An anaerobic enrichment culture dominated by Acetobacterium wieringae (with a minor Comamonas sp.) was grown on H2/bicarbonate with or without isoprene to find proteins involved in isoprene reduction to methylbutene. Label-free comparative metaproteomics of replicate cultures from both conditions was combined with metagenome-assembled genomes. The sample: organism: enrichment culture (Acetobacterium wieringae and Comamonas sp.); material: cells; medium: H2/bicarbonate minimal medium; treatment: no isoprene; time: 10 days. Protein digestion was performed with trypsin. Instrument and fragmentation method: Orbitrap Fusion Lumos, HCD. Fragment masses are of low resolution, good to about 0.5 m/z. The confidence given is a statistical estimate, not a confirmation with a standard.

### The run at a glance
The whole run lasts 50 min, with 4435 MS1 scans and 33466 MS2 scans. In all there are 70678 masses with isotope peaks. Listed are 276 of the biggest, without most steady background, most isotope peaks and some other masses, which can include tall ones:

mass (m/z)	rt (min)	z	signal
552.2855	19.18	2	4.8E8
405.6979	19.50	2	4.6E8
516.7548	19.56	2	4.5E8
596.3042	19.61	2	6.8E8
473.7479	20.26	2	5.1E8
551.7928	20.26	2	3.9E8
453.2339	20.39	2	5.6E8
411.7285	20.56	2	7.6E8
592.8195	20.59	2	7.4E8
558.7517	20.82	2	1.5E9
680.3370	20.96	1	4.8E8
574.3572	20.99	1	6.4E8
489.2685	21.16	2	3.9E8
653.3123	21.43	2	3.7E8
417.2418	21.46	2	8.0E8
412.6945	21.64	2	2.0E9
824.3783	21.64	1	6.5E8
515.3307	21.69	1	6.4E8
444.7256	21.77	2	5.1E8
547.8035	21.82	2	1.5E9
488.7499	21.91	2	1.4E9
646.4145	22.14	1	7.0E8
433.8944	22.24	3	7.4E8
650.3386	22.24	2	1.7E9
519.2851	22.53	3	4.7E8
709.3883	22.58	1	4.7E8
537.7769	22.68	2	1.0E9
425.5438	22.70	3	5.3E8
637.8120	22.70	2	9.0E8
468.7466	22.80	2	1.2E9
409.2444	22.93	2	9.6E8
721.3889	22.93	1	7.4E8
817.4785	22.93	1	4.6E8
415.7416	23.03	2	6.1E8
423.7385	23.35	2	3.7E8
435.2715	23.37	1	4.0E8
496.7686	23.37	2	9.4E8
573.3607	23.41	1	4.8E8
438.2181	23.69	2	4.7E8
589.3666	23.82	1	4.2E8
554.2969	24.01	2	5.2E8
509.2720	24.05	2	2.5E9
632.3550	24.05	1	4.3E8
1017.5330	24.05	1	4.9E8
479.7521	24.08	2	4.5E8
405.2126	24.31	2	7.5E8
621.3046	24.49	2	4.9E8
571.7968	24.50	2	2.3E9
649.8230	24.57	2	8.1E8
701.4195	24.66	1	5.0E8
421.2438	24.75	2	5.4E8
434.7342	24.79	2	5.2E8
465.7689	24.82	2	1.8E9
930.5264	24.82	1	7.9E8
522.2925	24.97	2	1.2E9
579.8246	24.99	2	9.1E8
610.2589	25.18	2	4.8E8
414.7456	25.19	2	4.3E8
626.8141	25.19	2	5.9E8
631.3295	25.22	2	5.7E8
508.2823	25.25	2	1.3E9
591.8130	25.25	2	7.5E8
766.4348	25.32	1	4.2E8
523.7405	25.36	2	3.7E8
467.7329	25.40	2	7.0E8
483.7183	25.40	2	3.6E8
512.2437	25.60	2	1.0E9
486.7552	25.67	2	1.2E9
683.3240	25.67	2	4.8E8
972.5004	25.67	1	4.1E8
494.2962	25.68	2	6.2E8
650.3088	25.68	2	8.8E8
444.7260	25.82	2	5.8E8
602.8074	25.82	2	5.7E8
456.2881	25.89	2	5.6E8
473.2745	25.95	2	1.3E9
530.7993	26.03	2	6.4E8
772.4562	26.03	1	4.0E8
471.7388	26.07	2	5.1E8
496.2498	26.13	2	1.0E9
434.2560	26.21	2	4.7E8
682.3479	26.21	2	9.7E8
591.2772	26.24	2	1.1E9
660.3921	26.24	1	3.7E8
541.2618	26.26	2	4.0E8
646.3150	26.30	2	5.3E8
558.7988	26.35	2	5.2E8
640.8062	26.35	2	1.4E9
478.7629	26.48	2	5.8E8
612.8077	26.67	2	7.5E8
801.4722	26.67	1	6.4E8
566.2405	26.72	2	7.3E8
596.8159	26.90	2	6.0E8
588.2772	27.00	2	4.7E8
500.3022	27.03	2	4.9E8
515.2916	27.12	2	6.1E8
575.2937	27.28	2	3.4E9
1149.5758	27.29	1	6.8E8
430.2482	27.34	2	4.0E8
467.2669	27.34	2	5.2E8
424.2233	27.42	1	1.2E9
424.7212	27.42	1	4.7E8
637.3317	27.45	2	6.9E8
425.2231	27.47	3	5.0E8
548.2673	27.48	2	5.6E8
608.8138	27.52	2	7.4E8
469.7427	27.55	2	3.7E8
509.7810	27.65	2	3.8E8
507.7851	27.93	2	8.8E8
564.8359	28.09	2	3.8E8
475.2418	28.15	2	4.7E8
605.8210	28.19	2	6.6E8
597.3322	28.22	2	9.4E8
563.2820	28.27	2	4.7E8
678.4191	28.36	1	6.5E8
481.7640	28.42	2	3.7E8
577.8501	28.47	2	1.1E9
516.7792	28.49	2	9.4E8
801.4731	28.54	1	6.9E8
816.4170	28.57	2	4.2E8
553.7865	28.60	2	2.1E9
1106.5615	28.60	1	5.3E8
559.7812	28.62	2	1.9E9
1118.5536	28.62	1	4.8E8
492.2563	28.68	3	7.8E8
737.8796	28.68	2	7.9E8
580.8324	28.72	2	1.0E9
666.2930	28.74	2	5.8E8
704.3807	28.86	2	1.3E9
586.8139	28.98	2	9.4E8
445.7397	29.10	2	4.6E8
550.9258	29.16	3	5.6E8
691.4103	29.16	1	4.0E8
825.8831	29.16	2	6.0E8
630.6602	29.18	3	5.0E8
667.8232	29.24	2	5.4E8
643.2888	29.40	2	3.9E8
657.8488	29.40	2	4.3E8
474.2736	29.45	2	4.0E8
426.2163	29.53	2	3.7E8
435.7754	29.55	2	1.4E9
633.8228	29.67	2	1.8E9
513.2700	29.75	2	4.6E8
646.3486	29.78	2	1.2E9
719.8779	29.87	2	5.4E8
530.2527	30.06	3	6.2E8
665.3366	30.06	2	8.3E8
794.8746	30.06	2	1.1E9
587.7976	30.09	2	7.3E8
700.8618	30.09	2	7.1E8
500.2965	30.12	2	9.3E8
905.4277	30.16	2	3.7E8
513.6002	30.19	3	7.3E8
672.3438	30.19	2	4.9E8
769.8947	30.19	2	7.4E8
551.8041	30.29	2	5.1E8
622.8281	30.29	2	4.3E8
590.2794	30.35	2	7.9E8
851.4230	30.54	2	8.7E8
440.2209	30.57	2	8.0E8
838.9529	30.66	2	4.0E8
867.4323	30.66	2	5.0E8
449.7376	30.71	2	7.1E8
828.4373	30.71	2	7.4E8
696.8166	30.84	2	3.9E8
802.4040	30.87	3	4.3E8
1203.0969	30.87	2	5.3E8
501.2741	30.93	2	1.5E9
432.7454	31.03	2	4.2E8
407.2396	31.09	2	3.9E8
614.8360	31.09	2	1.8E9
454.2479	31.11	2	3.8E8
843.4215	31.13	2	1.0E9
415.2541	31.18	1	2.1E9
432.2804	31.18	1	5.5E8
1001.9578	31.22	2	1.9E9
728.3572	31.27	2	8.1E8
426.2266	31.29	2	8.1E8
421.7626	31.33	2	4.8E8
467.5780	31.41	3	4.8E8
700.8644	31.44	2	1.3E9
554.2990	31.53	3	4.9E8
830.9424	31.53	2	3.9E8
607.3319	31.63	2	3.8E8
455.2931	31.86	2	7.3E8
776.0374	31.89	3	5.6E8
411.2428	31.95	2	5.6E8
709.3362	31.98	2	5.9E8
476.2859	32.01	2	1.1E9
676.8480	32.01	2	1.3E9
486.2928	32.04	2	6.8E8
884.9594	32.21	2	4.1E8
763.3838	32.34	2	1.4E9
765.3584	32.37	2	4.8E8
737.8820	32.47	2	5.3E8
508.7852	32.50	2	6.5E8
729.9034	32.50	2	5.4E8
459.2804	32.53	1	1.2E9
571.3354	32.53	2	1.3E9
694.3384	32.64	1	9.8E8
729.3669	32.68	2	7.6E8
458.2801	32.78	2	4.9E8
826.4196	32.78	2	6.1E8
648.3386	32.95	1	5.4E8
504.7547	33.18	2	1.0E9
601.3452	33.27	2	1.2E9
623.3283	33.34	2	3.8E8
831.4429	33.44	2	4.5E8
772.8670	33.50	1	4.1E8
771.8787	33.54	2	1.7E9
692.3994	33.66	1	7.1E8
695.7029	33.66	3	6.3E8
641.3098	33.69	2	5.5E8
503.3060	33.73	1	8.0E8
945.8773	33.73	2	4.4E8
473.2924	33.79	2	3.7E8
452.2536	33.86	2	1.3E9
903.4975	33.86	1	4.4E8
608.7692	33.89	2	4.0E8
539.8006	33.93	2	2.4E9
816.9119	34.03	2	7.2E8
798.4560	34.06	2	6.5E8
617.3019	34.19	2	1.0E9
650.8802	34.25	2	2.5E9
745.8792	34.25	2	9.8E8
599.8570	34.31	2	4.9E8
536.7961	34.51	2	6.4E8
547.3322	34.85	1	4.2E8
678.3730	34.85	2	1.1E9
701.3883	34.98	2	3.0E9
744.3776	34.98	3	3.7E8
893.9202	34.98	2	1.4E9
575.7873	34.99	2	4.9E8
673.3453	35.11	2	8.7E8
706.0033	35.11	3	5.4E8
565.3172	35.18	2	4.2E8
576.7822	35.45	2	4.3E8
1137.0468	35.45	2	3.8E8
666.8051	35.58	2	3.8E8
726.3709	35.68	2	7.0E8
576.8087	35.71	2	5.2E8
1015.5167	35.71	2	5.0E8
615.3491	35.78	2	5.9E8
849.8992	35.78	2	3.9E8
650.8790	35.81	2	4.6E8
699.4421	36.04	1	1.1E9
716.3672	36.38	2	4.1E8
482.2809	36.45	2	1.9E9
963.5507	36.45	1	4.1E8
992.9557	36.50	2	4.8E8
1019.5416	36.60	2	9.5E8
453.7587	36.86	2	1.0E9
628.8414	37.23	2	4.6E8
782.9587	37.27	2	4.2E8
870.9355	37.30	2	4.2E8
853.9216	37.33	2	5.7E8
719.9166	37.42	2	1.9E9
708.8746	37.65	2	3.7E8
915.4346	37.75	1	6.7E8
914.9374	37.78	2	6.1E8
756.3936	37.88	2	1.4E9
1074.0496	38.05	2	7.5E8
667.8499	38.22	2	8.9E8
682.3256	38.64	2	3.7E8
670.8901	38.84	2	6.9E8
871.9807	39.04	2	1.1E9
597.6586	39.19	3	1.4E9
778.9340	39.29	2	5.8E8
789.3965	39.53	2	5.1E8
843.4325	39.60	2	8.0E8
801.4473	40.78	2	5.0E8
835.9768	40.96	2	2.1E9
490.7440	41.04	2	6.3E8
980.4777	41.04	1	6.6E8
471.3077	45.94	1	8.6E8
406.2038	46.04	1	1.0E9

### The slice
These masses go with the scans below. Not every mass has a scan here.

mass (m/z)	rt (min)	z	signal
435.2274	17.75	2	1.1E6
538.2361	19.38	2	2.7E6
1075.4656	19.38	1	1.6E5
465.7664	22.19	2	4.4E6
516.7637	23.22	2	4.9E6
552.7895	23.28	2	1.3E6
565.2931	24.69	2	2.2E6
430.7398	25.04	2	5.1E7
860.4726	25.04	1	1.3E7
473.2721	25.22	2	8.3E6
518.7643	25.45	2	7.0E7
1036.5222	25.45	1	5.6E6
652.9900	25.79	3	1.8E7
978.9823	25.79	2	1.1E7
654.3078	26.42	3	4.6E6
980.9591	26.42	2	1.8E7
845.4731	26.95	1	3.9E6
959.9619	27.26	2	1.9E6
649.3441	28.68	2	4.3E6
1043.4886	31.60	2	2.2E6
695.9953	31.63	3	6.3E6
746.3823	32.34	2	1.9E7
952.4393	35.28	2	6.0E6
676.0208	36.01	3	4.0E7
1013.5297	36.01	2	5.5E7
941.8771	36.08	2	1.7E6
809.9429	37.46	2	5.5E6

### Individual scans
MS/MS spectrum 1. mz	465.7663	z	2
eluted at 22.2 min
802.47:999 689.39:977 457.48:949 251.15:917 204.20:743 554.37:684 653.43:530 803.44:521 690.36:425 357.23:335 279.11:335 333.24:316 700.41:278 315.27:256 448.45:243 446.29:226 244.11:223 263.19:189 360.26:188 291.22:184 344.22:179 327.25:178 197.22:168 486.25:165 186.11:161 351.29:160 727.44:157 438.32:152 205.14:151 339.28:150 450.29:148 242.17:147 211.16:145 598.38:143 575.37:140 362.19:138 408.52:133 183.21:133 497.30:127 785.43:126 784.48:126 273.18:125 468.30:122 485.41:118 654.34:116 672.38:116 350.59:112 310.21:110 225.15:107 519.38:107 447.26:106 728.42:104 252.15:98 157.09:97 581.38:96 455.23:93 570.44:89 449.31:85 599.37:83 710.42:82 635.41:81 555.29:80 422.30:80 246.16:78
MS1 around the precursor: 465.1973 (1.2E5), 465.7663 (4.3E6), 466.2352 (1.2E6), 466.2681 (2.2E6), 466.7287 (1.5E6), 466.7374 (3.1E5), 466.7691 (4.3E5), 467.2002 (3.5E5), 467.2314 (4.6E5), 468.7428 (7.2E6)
Assignment: KLNEIEGK
Match probability: 99%
Assigned peaks: 204.20 = y2, 225.15 = b2-NH3, 242.17 = b2, 333.24 = y3, 339.28 = b3-NH3, 446.29 = y4, 468.30 = b4-NH3, 575.37 = y5, 581.38 = b5-NH3, 598.38 = b5, 672.38 = y6-NH3, 689.39 = y6, 690.36 = y6 iso1, 710.42 = b6-NH3, 727.44 = b6, 784.48 = b7, 785.43 = y7-NH3, 802.47 = y7, 803.44 = y7 iso1

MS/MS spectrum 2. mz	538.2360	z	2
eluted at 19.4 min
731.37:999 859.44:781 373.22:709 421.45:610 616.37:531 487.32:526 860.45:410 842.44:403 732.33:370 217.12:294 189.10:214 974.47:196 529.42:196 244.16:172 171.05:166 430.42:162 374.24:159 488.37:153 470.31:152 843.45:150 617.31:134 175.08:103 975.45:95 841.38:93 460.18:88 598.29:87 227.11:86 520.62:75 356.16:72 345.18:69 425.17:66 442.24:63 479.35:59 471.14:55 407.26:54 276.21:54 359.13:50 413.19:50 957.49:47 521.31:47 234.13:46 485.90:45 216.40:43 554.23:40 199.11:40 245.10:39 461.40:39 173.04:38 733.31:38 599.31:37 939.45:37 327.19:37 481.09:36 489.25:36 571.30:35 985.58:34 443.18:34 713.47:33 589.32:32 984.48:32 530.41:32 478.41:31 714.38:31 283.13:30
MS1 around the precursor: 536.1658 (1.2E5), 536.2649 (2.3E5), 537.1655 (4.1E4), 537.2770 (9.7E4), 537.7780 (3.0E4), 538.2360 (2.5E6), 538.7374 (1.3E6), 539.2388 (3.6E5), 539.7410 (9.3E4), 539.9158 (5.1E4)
Assignment: TDQDENPTR
Match probability: 99%
Assigned peaks: 175.08 = y1, 189.10 = a2, 199.11 = b2-H2O, 217.12 = b2, 244.16 = y4 2+, 276.21 = y2, 327.19 = b3-H2O, 345.18 = b3, 356.16 = y3-NH3, 373.22 = y3, 374.24 = y3 iso1, 430.42 = y7 2+, 442.24 = b4-H2O, 460.18 = b4, 470.31 = y4-NH3, 471.14 = y4-NH3 iso1, 487.32 = y4, 488.37 = y4 iso1, 529.42 = parent-H2O 2+, 571.30 = b5-H2O, 589.32 = b5, 598.29 = y5-H2O, 616.37 = y5, 617.31 = y5 iso1, 731.37 = y6, 732.33 = y6 iso1, 841.38 = y7-H2O, 842.44 = y7-NH3, 843.45 = y7-NH3 iso1, 859.44 = y7, 860.45 = y7 iso1, 957.49 = y8-NH3, 974.47 = y8, 975.45 = y8 iso1

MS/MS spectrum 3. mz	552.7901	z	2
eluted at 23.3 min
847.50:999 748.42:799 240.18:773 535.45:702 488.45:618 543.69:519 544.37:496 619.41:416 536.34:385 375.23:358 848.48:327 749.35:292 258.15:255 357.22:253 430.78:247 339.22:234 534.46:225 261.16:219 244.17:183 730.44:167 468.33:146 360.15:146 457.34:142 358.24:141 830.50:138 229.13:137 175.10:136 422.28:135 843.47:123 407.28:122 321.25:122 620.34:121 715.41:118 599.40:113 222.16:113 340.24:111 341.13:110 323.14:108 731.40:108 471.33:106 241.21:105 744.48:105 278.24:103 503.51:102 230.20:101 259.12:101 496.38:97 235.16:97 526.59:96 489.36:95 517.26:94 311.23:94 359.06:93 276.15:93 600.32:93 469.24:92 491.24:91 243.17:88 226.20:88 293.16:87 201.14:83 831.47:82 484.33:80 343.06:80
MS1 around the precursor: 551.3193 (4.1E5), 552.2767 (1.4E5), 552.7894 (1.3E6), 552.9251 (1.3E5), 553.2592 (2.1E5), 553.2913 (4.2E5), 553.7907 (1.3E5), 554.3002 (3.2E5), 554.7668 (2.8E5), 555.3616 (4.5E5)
Assignment: EKVEMINNK
Match probability: 90%
Assigned peaks: 240.18 = b2-H2O, 243.17 = y2-H2O, 258.15 = b2, 261.16 = y2, 339.22 = b3-H2O, 357.22 = b3, 375.23 = y3, 468.33 = b4-H2O, 488.45 = y4 or y8 2+, 543.69 = parent-H2O 2+, 619.41 = y5, 620.34 = y5 iso1, 730.44 = b6, 748.42 = y6, 749.35 = y6 iso1, 830.50 = y7-NH3, 831.47 = y7-NH3 iso1, 847.50 = y7, 848.48 = y7 iso1

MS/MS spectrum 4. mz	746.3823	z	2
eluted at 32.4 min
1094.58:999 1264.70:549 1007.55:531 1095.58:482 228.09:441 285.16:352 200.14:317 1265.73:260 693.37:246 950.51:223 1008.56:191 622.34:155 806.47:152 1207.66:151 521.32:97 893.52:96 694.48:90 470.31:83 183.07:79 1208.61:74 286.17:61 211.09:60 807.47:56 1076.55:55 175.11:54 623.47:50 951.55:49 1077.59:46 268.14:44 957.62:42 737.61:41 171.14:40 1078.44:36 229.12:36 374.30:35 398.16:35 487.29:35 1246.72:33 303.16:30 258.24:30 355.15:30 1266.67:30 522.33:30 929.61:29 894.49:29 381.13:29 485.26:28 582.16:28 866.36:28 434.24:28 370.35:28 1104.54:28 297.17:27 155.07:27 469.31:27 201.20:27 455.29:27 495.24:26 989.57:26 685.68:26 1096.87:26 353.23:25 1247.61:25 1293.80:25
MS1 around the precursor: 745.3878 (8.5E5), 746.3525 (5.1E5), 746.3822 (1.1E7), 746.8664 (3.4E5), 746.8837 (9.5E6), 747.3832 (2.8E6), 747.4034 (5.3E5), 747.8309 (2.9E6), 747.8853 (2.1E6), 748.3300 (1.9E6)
Assignment: NLGLSGGSLATSMQR
Match probability: 99%
Assigned peaks: 175.11 = y1, 200.14 = a2, 211.09 = b2-NH3, 228.09 = b2, 268.14 = b3-NH3, 285.16 = b3, 303.16 = y2, 370.35 = a4, 398.16 = b4, 434.24 = y3, 485.26 = b5, 521.32 = y4, 522.33 = y4 iso1, 622.34 = y5, 623.47 = y5 iso1, 693.37 = y6, 694.48 = y6 iso1, 737.61 = parent-H2O 2+, 806.47 = y7, 807.47 = y7 iso1, 893.52 = y8, 894.49 = y8 iso1, 950.51 = y9, 951.55 = y9 iso1, 989.57 = y10-H2O, 1007.55 = y10, 1008.56 = y10 iso1, 1076.55 = y11-H2O, 1094.58 = y11, 1095.58 = y11 iso1, 1207.66 = y12, 1208.61 = y12 iso1, 1246.72 = y13-H2O, 1264.70 = y13, 1265.73 = y13 iso1

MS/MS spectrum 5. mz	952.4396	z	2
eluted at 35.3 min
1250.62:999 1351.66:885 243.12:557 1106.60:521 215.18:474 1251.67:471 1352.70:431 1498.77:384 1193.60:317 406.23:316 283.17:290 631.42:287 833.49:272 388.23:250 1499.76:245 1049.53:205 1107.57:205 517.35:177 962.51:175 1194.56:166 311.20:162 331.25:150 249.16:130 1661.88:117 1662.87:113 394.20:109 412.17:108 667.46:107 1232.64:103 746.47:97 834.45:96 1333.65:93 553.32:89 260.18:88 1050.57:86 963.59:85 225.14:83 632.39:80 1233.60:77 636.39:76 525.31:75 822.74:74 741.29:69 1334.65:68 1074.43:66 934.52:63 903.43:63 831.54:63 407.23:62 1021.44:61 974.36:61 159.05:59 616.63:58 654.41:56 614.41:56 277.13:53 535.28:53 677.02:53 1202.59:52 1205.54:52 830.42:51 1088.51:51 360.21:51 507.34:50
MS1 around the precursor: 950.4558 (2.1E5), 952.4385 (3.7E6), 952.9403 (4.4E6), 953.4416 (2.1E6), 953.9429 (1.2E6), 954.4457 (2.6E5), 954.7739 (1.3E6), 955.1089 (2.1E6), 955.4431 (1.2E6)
Assignment: EIYFTGSGSESDNWAIK
Match probability: 99%
Assigned peaks: 159.05 = imm(W), 215.18 = a2, 225.14 = b2-H2O, 243.12 = b2, 260.18 = y2, 331.25 = y3, 388.23 = b3-H2O, 406.23 = b3, 407.23 = b3 iso1, 517.35 = y4, 535.28 = b4-H2O, 553.32 = b4, 614.41 = y5-NH3, 631.42 = y5, 632.39 = y5 iso1, 636.39 = b5-H2O, 654.41 = b5, 667.46 = y13-H2O 2+, 746.47 = y6, 831.54 = y15 2+, 833.49 = y7, 834.45 = y7 iso1, 962.51 = y8, 963.59 = y8 iso1, 1049.53 = y9, 1050.57 = y9 iso1, 1088.51 = y10-H2O, 1106.60 = y10, 1107.57 = y10 iso1, 1193.60 = y11, 1194.56 = y11 iso1, 1232.64 = y12-H2O, 1250.62 = y12, 1251.67 = y12 iso1, 1333.65 = y13-H2O, 1351.66 = y13, 1352.70 = y13 iso1, 1498.77 = y14, 1499.76 = y14 iso1, 1661.88 = y15, 1662.87 = y15 iso1

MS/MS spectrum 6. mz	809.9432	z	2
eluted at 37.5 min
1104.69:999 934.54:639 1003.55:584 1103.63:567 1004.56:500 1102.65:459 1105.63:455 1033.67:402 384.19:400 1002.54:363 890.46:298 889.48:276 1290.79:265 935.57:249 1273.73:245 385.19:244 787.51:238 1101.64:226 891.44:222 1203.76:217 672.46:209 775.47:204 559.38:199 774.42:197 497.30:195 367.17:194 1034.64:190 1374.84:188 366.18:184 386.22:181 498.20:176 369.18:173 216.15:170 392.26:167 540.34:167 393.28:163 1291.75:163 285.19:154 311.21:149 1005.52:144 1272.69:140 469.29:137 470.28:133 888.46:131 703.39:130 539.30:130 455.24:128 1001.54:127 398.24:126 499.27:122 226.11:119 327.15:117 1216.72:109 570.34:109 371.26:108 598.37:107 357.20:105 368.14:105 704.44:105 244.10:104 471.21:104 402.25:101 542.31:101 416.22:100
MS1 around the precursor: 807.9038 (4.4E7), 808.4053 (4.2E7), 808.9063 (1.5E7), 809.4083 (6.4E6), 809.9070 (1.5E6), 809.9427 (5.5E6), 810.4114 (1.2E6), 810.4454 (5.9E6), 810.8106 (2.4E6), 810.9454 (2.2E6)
Assignment: ISQSVAVFDINNLAK
Match probability: 99%
Assigned peaks: 311.21 = b3-H2O, 398.24 = b4-H2O, 416.22 = b4, 497.30 = b5-H2O, 559.38 = y5, 672.46 = y6, 787.51 = y7, 934.54 = y8, 935.57 = y8 iso1, 1033.67 = y9, 1034.64 = y9 iso1, 1104.69 = y10, 1105.63 = y10 iso1, 1203.76 = y11, 1273.73 = y12-NH3, 1290.79 = y12, 1291.75 = y12 iso1

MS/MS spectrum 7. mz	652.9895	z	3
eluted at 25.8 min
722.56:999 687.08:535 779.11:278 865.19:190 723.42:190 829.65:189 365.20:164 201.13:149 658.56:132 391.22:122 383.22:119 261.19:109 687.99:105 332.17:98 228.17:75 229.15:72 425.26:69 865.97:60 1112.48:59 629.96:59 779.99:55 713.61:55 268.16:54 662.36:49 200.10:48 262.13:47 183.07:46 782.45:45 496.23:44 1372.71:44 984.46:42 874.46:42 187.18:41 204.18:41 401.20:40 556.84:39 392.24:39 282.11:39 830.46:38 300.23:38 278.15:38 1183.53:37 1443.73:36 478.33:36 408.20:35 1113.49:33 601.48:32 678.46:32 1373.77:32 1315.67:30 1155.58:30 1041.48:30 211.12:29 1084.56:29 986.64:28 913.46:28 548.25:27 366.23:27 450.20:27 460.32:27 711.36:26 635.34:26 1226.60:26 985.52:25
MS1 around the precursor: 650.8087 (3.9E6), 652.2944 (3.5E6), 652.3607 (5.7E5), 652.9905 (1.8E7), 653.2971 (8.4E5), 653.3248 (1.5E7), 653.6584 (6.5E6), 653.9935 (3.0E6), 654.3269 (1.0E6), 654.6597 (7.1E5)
Assignment: EVATIAGGGGGGRPDMAQAGGK
Match probability: 99%
Assigned peaks: 187.18 = y2-NH3, 201.13 = a2 or b4 2+, 204.18 = y2, 211.12 = b2-H2O, 261.19 = y3, 282.11 = b3-H2O, 300.23 = b3, 332.17 = y4, 383.22 = b4-H2O, 401.20 = b4, 460.32 = y5, 496.23 = b5-H2O, 601.48 = y13 2+, 629.96 = y14 2+, 658.56 = y15 2+, 662.36 = y7, 687.08 = y16 2+, 722.56 = y17 2+, 779.11 = y18 2+, 829.65 = y19 2+, 865.19 = y20 2+, 874.46 = y9, 1315.67 = y15, 1372.71 = y16, 1373.77 = y16 iso1, 1443.73 = y17

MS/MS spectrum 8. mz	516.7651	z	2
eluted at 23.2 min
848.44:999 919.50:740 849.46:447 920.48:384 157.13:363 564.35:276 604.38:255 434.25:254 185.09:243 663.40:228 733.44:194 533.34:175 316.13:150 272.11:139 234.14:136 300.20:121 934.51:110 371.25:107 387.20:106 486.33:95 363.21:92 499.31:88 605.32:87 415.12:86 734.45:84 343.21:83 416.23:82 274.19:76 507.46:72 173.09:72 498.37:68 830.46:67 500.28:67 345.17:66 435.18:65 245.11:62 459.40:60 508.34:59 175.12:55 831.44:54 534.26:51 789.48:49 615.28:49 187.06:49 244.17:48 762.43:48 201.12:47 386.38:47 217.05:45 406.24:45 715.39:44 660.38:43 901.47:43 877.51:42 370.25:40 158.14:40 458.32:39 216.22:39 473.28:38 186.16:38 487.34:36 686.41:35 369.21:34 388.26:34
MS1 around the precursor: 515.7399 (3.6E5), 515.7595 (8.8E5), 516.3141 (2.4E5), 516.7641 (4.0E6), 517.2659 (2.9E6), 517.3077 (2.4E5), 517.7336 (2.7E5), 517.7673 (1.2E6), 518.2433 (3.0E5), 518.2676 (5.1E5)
Assignment: IADEAVAESK
Match probability: 99%
Assigned peaks: 157.13 = a2, 185.09 = b2, 216.22 = y2-H2O, 234.14 = y2, 272.11 = a3, 300.20 = b3, 345.17 = y3-H2O, 363.21 = y3, 434.25 = y4, 435.18 = y4 iso1, 500.28 = b5, 533.34 = y5, 534.26 = y5 iso1, 604.38 = y6, 605.32 = y6 iso1, 715.39 = y7-H2O, 733.44 = y7, 734.45 = y7 iso1, 830.46 = y8-H2O, 848.44 = y8, 849.46 = y8 iso1, 901.47 = y9-H2O, 919.50 = y9, 920.48 = y9 iso1

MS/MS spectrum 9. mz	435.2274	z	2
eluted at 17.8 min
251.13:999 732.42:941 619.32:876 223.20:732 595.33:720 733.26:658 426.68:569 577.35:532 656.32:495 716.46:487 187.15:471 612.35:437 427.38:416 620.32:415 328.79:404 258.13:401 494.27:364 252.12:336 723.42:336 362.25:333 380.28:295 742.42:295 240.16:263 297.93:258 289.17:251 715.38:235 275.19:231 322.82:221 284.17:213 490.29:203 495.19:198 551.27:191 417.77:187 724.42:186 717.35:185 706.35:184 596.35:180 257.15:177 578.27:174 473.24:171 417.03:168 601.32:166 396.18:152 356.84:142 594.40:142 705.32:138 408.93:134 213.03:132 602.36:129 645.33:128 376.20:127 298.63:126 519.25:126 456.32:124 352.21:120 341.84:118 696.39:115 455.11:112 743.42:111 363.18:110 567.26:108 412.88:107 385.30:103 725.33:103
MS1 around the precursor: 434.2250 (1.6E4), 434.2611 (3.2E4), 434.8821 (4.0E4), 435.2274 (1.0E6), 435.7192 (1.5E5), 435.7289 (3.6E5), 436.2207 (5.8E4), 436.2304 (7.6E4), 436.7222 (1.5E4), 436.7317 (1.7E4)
Assignment: HLENTQK
Match probability: 99%
Assigned peaks: 223.20 = a2, 251.13 = b2, 257.15 = y2-H2O, 275.19 = y2, 352.21 = a3, 362.25 = b3-H2O or b6 2+, 376.20 = y3, 380.28 = b3, 473.24 = y4-NH3, 490.29 = y4, 494.27 = b4, 595.33 = b5, 596.35 = b5 iso1, 601.32 = y5-H2O, 619.32 = y5, 620.32 = y5 iso1, 705.32 = b6-H2O, 706.35 = b6-NH3, 715.38 = y6-NH3, 723.42 = b6, 724.42 = b6 iso1, 732.42 = y6

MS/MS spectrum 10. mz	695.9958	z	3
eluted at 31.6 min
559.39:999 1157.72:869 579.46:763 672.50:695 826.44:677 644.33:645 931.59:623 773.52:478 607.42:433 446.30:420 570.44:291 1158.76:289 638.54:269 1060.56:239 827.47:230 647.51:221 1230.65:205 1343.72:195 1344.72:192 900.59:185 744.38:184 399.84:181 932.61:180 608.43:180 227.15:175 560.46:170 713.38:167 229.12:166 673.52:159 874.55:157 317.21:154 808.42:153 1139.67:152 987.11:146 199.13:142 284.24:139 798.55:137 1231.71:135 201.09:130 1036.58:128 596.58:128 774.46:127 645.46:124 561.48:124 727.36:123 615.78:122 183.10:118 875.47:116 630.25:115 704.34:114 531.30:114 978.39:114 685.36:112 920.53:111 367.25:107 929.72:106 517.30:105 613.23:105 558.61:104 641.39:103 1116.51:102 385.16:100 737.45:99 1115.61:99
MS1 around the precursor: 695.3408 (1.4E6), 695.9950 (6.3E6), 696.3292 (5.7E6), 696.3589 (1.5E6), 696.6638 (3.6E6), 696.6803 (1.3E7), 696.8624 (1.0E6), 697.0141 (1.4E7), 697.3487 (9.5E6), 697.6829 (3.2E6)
Assignment: IDDGDNILDNTGVHPEAYK
Match probability: 99%
Assigned peaks: 201.09 = a2 or b4 2+, 229.12 = b2, 558.61 = y10 2+, 607.42 = y5, 608.43 = y5 iso1, 613.23 = b6-NH3 or b12-H2O 2+, 615.78 = y11 2+, 630.25 = b6, 672.50 = y12 2+, 727.36 = y6-NH3, 744.38 = y6, 826.44 = y7-NH3, 827.47 = y7-NH3 iso1, 900.59 = y8, 920.53 = y17-H2O 2+, 929.72 = y17 2+, 987.11 = y18 2+, 1115.61 = y10, 1230.65 = y11, 1231.71 = y11 iso1, 1343.72 = y12, 1344.72 = y12 iso1

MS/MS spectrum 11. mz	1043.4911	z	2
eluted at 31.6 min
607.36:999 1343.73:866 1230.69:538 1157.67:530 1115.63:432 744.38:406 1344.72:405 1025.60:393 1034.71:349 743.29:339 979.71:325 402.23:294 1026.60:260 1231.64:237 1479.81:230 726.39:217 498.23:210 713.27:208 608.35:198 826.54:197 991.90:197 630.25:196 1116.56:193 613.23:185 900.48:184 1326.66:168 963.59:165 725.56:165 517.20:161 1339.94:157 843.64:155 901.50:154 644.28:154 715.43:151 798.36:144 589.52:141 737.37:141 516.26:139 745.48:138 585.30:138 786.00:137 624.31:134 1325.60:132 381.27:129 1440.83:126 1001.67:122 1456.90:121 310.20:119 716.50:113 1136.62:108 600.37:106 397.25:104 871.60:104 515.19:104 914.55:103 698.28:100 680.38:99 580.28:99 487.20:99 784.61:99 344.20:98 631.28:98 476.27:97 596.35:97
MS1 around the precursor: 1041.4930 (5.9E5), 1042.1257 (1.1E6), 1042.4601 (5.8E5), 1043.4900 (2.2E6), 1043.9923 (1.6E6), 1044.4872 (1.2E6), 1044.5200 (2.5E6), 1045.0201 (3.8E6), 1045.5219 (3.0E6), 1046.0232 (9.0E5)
The same neutral mass as scan 10, in a different charge state and at about the same time. Recurring here: scan 10's b6, y5, y6, y8, y10, y11 and y12.
Assignment: IDDGDNILDNTGVHPEAYK
Match probability: 99%
Assigned peaks: 310.20 = y2, 344.20 = b3, 381.27 = y3, 498.23 = b5-H2O, 516.26 = b5, 607.36 = y5, 608.35 = y5 iso1, 613.23 = b6-NH3, 630.25 = b6, 631.28 = b6 iso1, 715.43 = a7, 726.39 = b7-NH3 or y6-H2O, 743.29 = b7, 744.38 = y6, 745.48 = y6 iso1, 786.00 = y14 2+, 843.64 = y15 2+ or y7, 900.48 = y8, 1001.67 = y9, 1034.71 = parent-H2O 2+, 1115.63 = y10, 1116.56 = y10 iso1, 1230.69 = y11, 1231.64 = y11 iso1, 1325.60 = b13-NH3, 1326.66 = y12-NH3, 1343.73 = y12, 1344.72 = y12 iso1, 1456.90 = y13, 1479.81 = b14

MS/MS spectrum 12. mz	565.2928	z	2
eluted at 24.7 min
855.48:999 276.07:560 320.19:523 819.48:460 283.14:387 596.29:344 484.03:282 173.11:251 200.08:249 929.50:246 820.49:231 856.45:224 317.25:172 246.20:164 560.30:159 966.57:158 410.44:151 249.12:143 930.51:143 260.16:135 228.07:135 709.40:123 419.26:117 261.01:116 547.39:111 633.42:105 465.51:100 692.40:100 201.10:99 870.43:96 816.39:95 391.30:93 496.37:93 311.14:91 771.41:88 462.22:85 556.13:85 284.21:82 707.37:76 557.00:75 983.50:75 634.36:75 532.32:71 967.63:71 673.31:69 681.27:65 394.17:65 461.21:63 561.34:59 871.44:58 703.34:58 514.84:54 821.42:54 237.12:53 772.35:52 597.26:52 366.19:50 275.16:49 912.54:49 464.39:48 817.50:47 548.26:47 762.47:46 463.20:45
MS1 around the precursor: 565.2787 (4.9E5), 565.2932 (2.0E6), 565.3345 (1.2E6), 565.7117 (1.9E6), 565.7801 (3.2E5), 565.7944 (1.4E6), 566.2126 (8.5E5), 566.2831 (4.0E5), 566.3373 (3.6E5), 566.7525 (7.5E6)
Assignment: YFGEHHVLK
Match probability: 99%
Assigned peaks: 260.16 = y2, 283.14 = a2, 311.14 = b2, 317.25 = y5 2+, 410.44 = y7 2+, 484.03 = y8 2+, 496.37 = y4, 556.13 = parent-H2O 2+, 633.42 = y5, 762.47 = y6, 771.41 = b6, 772.35 = b6 iso1, 819.48 = y7, 820.49 = y7 iso1, 870.43 = b7, 871.44 = b7 iso1, 966.57 = y8, 967.63 = y8 iso1, 983.50 = b8

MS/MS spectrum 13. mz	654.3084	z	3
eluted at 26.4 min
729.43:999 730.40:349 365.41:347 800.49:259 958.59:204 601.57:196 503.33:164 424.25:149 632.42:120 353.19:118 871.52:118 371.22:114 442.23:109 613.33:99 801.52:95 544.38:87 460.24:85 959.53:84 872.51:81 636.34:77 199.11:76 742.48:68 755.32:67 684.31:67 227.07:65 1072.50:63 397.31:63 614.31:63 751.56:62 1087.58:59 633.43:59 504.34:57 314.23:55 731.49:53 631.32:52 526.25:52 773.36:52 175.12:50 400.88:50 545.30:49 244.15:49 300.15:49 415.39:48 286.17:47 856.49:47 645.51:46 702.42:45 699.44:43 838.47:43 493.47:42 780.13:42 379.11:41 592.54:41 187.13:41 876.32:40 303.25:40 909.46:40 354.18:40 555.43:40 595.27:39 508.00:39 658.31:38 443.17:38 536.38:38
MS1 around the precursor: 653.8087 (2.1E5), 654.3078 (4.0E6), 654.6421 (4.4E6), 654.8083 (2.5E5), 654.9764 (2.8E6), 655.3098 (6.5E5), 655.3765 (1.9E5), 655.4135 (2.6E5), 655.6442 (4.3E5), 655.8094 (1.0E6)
Assignment: ESATAPESTESAAPESQLR
Match probability: 98%
Assigned peaks: 175.12 = y1, 199.11 = b2-H2O, 365.41 = y6 2+, 371.22 = b4-H2O, 442.23 = b5-H2O, 443.17 = b5-H2O iso1, 460.24 = b5, 503.33 = y4, 504.34 = y4 iso1, 544.38 = y10 2+, 632.42 = y5, 633.43 = y5 iso1, 658.31 = a7, 729.43 = y6, 730.40 = y6 iso1, 751.56 = y14 2+, 755.32 = b8-H2O, 800.49 = y7, 801.52 = y7 iso1, 871.52 = y8, 872.51 = y8 iso1, 958.59 = y9, 959.53 = y9 iso1, 1072.50 = b11-H2O, 1087.58 = y10

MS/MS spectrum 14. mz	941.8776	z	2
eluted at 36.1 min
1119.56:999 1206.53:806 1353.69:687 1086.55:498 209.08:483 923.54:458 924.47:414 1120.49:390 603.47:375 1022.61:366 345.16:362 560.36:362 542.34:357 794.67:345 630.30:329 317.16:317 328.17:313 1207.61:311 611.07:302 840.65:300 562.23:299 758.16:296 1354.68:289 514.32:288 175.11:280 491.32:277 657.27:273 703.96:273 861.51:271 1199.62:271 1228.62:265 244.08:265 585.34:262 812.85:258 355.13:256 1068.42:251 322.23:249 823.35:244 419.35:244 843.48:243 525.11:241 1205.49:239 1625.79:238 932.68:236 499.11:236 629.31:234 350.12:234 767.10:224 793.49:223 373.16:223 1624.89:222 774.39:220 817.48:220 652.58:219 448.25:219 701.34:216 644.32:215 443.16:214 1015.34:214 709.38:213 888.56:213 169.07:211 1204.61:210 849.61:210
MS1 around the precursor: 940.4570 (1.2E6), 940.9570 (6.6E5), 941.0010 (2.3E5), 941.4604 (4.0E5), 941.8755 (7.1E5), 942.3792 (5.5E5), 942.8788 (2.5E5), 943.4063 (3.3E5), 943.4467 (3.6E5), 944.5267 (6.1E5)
Assignment: unassigned

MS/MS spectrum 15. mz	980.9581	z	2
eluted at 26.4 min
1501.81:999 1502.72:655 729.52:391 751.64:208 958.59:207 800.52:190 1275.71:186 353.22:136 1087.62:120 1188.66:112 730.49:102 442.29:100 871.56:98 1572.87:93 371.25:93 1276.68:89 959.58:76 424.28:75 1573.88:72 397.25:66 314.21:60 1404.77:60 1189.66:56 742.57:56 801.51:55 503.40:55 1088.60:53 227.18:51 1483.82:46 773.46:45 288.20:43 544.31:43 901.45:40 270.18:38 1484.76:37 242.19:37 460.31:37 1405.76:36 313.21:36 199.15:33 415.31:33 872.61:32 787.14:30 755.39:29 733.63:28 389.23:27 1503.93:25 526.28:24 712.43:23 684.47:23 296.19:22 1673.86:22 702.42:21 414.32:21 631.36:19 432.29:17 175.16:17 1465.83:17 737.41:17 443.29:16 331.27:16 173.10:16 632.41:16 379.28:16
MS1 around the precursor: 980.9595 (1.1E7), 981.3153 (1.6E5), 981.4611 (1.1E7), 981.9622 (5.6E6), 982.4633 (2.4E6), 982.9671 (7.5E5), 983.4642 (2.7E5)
Same neutral mass as scan 13, in a different charge state and at about the same time. Recurring here: scan 13's y5, y6, y7, y8, y9, y10, y10 2+ and y14 2+.
Assignment: ESATAPESTESAAPESQLR
Match probability: 99%
Assigned peaks: 175.16 = y1, 199.15 = b2-H2O, 270.18 = b3-H2O, 371.25 = b4-H2O, 389.23 = b4, 432.29 = a5, 442.29 = b5-H2O, 460.31 = b5, 503.40 = y4, 544.31 = y10 2+, 632.41 = y5, 712.43 = y6-NH3, 729.52 = y6, 730.49 = y6 iso1, 742.57 = y14-H2O 2+, 751.64 = y14 2+, 755.39 = b8-H2O, 773.46 = b8, 787.14 = y15 2+, 800.52 = y7, 801.51 = y7 iso1, 871.56 = y8, 872.61 = y8 iso1, 958.59 = y9, 959.58 = y9 iso1, 1087.62 = y10, 1088.60 = y10 iso1, 1188.66 = y11, 1189.66 = y11 iso1, 1275.71 = y12, 1276.68 = y12 iso1, 1404.77 = y13, 1405.76 = y13 iso1, 1483.82 = y14-H2O, 1501.81 = y14, 1502.72 = y14 iso1, 1572.87 = y15, 1573.88 = y15 iso1

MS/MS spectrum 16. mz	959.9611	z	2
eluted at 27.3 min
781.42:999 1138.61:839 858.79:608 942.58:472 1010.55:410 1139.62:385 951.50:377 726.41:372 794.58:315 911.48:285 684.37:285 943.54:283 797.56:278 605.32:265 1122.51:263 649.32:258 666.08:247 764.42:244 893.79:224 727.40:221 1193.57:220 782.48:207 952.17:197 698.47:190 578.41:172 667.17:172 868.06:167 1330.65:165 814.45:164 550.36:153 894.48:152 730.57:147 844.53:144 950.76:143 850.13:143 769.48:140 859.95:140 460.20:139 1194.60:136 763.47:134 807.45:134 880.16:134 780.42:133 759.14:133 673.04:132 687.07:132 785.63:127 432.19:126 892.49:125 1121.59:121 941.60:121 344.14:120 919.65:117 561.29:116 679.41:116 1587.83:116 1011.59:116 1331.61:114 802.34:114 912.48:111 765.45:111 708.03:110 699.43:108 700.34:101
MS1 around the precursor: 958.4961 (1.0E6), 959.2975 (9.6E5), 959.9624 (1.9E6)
Assignment: ALFGAEHANVQPHSGAQAN
Match probability: 99%
Assigned peaks: 460.20 = y5 or b5, 666.08 = y13 2+, 684.37 = y7, 687.07 = b13 2+, 698.47 = a7, 726.41 = b7, 727.40 = b7 iso1, 730.57 = y14 2+ or b14 2+, 764.42 = y8-NH3, 765.45 = y8-NH3 iso1, 769.48 = a8, 781.42 = y8, 782.48 = y8 iso1, 794.58 = y16 2+ or b16 2+, 797.56 = b8, 858.79 = b17 2+ or y17-H2O 2+, 868.06 = y17 2+, 894.48 = b9-NH3, 911.48 = b9, 912.48 = b9 iso1, 1010.55 = b10, 1011.59 = b10 iso1, 1121.59 = b11-NH3, 1122.51 = y11, 1138.61 = b11, 1139.62 = b11 iso1, 1193.57 = y12, 1194.60 = y12 iso1, 1330.65 = y13, 1331.61 = y13 iso1, 1587.83 = b16 or y16

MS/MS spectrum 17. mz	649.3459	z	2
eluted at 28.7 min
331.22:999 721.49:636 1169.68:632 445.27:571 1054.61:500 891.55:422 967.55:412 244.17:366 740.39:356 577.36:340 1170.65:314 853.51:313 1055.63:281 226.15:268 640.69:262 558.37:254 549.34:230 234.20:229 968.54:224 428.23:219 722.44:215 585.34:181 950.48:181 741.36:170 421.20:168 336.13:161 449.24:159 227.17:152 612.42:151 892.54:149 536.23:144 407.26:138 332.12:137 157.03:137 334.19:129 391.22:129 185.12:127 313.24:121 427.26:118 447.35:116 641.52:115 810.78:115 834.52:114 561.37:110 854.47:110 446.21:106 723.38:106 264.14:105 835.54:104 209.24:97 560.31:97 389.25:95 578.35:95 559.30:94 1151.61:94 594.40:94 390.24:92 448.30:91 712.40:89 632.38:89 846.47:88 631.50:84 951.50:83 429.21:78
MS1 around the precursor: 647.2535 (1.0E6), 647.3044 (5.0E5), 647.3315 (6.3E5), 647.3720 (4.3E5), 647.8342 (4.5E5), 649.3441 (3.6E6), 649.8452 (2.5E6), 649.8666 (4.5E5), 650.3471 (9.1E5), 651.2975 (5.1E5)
Assignment: KDYGIYINPSK
Match probability: 99%
Assigned peaks: 226.15 = b2-H2O, 234.20 = y2, 244.17 = b2, 313.24 = y3-H2O, 331.22 = y3, 389.25 = b3-H2O, 407.26 = b3, 427.26 = y4-H2O or b7 2+, 428.23 = y4-NH3, 429.21 = y4-NH3 iso1, 445.27 = y4, 549.34 = a5, 558.37 = y5, 560.31 = b5-NH3, 577.36 = b5, 578.35 = b5 iso1, 585.34 = y10 2+, 640.69 = parent-H2O 2+, 712.40 = a6, 721.49 = y6, 740.39 = b6, 741.36 = b6 iso1, 834.52 = y7, 853.51 = b7, 854.47 = b7 iso1, 891.55 = y8, 892.54 = y8 iso1, 950.48 = b8-NH3, 951.50 = b8-NH3 iso1, 967.55 = b8, 968.54 = b8 iso1, 1054.61 = y9, 1055.63 = y9 iso1, 1151.61 = b10, 1169.68 = y10, 1170.65 = y10 iso1

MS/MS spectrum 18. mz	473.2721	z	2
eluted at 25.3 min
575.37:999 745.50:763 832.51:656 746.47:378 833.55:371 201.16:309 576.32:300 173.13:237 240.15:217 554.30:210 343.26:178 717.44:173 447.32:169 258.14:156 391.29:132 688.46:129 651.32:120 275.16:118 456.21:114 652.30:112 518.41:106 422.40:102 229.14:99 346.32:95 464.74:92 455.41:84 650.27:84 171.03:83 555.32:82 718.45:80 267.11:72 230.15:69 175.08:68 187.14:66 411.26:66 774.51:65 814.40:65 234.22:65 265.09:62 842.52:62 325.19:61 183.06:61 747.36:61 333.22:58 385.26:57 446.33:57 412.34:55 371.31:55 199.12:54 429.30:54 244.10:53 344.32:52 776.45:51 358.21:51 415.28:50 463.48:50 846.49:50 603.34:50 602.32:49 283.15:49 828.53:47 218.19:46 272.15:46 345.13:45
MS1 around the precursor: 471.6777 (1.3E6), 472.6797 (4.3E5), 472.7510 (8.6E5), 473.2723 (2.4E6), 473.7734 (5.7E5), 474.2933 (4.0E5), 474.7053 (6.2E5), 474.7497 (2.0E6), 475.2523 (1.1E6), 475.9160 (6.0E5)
Assignment: LSGIGATAGAK
Match probability: 99%
Assigned peaks: 173.13 = a2, 201.16 = b2, 218.19 = y2, 240.15 = b3-H2O, 258.14 = b3, 275.16 = y3, 343.26 = a4, 346.32 = y4, 371.31 = b4, 429.30 = y5-H2O, 447.32 = y5, 518.41 = y6, 575.37 = y7, 576.32 = y7 iso1, 688.46 = y8, 745.50 = y9, 746.47 = y9 iso1, 814.40 = y10-H2O, 832.51 = y10, 833.55 = y10 iso1

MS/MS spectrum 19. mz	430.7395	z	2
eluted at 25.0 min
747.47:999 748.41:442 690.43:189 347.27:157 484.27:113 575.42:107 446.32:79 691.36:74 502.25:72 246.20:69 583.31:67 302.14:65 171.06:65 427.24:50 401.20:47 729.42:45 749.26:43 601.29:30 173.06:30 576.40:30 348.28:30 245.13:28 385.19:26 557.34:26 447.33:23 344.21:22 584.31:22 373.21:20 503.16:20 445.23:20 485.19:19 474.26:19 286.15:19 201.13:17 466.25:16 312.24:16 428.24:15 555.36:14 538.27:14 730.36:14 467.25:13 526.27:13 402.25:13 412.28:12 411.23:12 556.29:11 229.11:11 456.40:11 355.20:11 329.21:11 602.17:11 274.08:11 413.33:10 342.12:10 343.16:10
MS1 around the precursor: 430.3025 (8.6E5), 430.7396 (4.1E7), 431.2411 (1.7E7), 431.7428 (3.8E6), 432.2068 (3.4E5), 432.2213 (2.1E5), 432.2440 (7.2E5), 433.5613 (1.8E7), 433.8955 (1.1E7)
Assignment: IGDEVTVK
Match probability: 95%
Assigned peaks: 171.06 = b2, 246.20 = y2, 347.27 = y3, 446.32 = y4, 447.33 = y4 iso1, 557.34 = y5-H2O, 575.42 = y5, 576.40 = y5 iso1, 690.43 = y6, 691.36 = y6 iso1, 729.42 = y7-H2O, 747.47 = y7, 748.41 = y7 iso1

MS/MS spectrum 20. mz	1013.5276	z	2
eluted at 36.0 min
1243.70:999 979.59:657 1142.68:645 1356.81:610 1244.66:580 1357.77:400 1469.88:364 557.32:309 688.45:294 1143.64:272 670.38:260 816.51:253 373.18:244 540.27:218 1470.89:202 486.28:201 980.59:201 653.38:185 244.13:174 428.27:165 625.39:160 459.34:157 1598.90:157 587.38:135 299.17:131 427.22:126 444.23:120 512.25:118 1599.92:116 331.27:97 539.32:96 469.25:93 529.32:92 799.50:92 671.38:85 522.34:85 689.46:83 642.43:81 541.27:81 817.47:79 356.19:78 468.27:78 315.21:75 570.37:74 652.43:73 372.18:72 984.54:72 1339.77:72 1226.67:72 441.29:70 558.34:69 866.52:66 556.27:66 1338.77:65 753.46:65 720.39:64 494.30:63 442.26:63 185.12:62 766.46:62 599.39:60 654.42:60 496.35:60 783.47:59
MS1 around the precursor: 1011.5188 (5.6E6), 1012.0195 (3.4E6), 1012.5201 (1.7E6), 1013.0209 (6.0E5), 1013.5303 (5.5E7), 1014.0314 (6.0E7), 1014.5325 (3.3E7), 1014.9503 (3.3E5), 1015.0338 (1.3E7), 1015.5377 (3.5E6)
Assignment: LANEELLTYYQTQQALK
Match probability: 99%
Assigned peaks: 185.12 = b2, 299.17 = b3, 331.27 = y3, 428.27 = b4, 441.29 = y4-H2O, 459.34 = y4, 529.32 = a5, 539.32 = b5-H2O, 540.27 = b5-NH3, 541.27 = b5-NH3 iso1, 557.32 = b5, 558.34 = b5 iso1, 570.37 = y5-NH3, 587.38 = y5, 642.43 = a6, 652.43 = b6-H2O, 653.38 = b6-NH3, 654.42 = b6-NH3 iso1, 670.38 = b6, 688.45 = y6, 689.46 = y6 iso1, 766.46 = b7-NH3, 783.47 = b7, 799.50 = y7-NH3, 816.51 = y7, 817.47 = y7 iso1, 866.52 = b8-H2O, 979.59 = y8, 980.59 = y8 iso1, 1142.68 = y9, 1143.64 = y9 iso1, 1226.67 = y10-NH3, 1243.70 = y10, 1244.66 = y10 iso1, 1339.77 = y11-NH3, 1356.81 = y11, 1357.77 = y11 iso1, 1469.88 = y12, 1470.89 = y12 iso1, 1598.90 = y13, 1599.92 = y13 iso1

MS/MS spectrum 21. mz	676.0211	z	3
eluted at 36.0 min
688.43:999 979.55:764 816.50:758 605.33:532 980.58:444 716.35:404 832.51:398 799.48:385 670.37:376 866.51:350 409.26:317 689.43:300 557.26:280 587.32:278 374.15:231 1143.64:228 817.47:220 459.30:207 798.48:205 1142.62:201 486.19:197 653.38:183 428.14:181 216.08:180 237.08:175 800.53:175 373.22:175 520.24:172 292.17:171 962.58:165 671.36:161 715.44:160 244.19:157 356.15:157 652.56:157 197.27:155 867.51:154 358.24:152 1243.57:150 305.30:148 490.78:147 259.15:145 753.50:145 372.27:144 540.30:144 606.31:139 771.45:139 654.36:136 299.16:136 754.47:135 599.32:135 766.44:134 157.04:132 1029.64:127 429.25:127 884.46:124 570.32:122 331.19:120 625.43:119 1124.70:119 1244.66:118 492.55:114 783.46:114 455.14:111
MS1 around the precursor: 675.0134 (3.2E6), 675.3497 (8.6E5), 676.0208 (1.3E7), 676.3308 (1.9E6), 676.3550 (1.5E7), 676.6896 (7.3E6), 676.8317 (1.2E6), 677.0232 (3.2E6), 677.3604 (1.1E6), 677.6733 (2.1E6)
Same neutral mass as scan 20, in a different charge state and at about the same time. The peaks in common include scan 20's y3, y4, y5, y6, y7, y8, y9 and y10.
Assignment: LANEELLTYYQTQQALK
Match probability: 99%
Assigned peaks: 299.16 = b3, 331.19 = y3, 428.14 = b4, 459.30 = y4, 540.30 = b5-NH3, 557.26 = b5, 570.32 = y5-NH3, 587.32 = y5, 653.38 = b6-NH3, 688.43 = y6, 689.43 = y6 iso1, 766.44 = b7-NH3, 783.46 = b7, 798.48 = y7-H2O, 799.48 = y7-NH3 or y13 2+, 816.50 = y7, 817.47 = y7 iso1, 866.51 = b8-H2O, 867.51 = b8-H2O iso1, 884.46 = b8, 979.55 = y8, 980.58 = y8 iso1, 1142.62 = y9, 1243.57 = y10, 1244.66 = y10 iso1

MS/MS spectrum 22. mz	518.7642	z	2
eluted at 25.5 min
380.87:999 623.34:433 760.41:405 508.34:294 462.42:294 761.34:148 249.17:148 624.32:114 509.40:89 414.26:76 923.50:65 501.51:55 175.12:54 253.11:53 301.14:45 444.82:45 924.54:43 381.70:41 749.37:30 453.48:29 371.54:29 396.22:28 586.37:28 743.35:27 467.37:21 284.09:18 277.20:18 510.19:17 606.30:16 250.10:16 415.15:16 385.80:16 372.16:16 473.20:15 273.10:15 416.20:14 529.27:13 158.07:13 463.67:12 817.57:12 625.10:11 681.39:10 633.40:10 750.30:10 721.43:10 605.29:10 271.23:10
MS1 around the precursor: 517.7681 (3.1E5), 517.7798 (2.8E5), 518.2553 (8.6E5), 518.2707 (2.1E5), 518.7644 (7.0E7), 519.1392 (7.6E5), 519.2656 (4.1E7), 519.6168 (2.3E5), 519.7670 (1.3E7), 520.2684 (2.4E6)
Assignment: LYHDGYIR
Match probability: 99%
Assigned peaks: 175.12 = y1, 249.17 = a2, 380.87 = y6 2+, 396.22 = b3-H2O, 414.26 = b3, 415.15 = b3 iso1, 462.42 = y7 2+, 508.34 = y4, 509.40 = y4 iso1, 529.27 = b4, 586.37 = b5, 623.34 = y5, 624.32 = y5 iso1, 743.35 = y6-NH3, 749.37 = b6, 750.30 = b6 iso1, 760.41 = y6, 761.34 = y6 iso1, 923.50 = y7, 924.54 = y7 iso1

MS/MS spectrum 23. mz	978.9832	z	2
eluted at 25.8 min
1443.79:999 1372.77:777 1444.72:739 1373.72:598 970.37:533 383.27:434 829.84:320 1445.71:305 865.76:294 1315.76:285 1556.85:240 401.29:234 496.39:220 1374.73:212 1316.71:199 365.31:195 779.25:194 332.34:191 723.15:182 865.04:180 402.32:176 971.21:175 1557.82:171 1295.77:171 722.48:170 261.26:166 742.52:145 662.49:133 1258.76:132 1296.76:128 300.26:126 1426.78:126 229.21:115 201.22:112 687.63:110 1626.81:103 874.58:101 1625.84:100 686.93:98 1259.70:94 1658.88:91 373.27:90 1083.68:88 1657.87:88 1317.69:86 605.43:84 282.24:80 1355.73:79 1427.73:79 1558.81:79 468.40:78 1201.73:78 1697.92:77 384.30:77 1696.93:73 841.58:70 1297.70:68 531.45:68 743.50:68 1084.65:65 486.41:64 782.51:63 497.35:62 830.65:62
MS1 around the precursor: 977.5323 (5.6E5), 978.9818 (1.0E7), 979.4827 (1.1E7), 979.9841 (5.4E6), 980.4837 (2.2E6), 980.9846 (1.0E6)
The same neutral mass as scan 7, in a different charge state and at about the same time. Recurring here: that scan's y15, y16, y16 2+, y17, y17 2+, y18 2+, y19 2+ and y20 2+.
Assignment: EVATIAGGGGGGRPDMAQAGGK
Match probability: 99%
Assigned peaks: 201.22 = a2, 229.21 = b2, 261.26 = y3, 282.24 = b3-H2O, 300.26 = b3, 332.34 = y4, 373.27 = a4, 383.27 = b4-H2O, 401.29 = b4, 486.41 = a5, 496.39 = b5-H2O, 531.45 = y6, 662.49 = y7, 686.93 = y16 2+, 722.48 = y17 2+, 779.25 = y18 2+, 829.84 = y19 2+, 865.04 = y20 2+, 874.58 = y9, 970.37 = parent-H2O 2+, 1083.68 = b13, 1084.65 = b13 iso1, 1201.73 = y13, 1258.76 = y14, 1259.70 = y14 iso1, 1295.77 = b15, 1296.76 = b15 iso1, 1315.76 = y15, 1316.71 = y15 iso1, 1355.73 = y16-NH3, 1372.77 = y16, 1373.72 = y16 iso1, 1426.78 = b16, 1427.73 = b16 iso1, 1443.79 = y17, 1444.72 = y17 iso1, 1556.85 = y18, 1557.82 = y18 iso1, 1625.84 = b18, 1626.81 = b18 iso1, 1657.87 = y19, 1658.88 = y19 iso1, 1696.93 = b19, 1697.92 = b19 iso1

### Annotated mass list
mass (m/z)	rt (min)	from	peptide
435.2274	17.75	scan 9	HLENTQK
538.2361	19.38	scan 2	TDQDENPTR
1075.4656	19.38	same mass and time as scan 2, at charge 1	TDQDENPTR
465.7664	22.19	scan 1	KLNEIEGK
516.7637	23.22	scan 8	IADEAVAESK
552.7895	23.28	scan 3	EKVEMINNK
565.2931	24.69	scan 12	YFGEHHVLK
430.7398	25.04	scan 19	IGDEVTVK
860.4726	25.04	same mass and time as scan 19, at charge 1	IGDEVTVK
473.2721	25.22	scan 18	LSGIGATAGAK
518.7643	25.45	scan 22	LYHDGYIR
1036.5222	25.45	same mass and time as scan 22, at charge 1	LYHDGYIR
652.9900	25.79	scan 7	EVATIAGGGGGGRPDMAQAGGK
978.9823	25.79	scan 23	EVATIAGGGGGGRPDMAQAGGK
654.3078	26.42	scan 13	ESATAPESTESAAPESQLR
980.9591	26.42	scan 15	ESATAPESTESAAPESQLR
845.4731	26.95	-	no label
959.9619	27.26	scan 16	ALFGAEHANVQPHSGAQAN
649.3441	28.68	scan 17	KDYGIYINPSK
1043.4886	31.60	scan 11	IDDGDNILDNTGVHPEAYK
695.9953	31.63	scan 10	IDDGDNILDNTGVHPEAYK
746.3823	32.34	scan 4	NLGLSGGSLATSMQR
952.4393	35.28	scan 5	EIYFTGSGSESDNWAIK
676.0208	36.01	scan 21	LANEELLTYYQTQQALK
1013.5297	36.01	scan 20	LANEELLTYYQTQQALK
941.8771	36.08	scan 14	no label
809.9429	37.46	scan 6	ISQSVAVFDINNLAK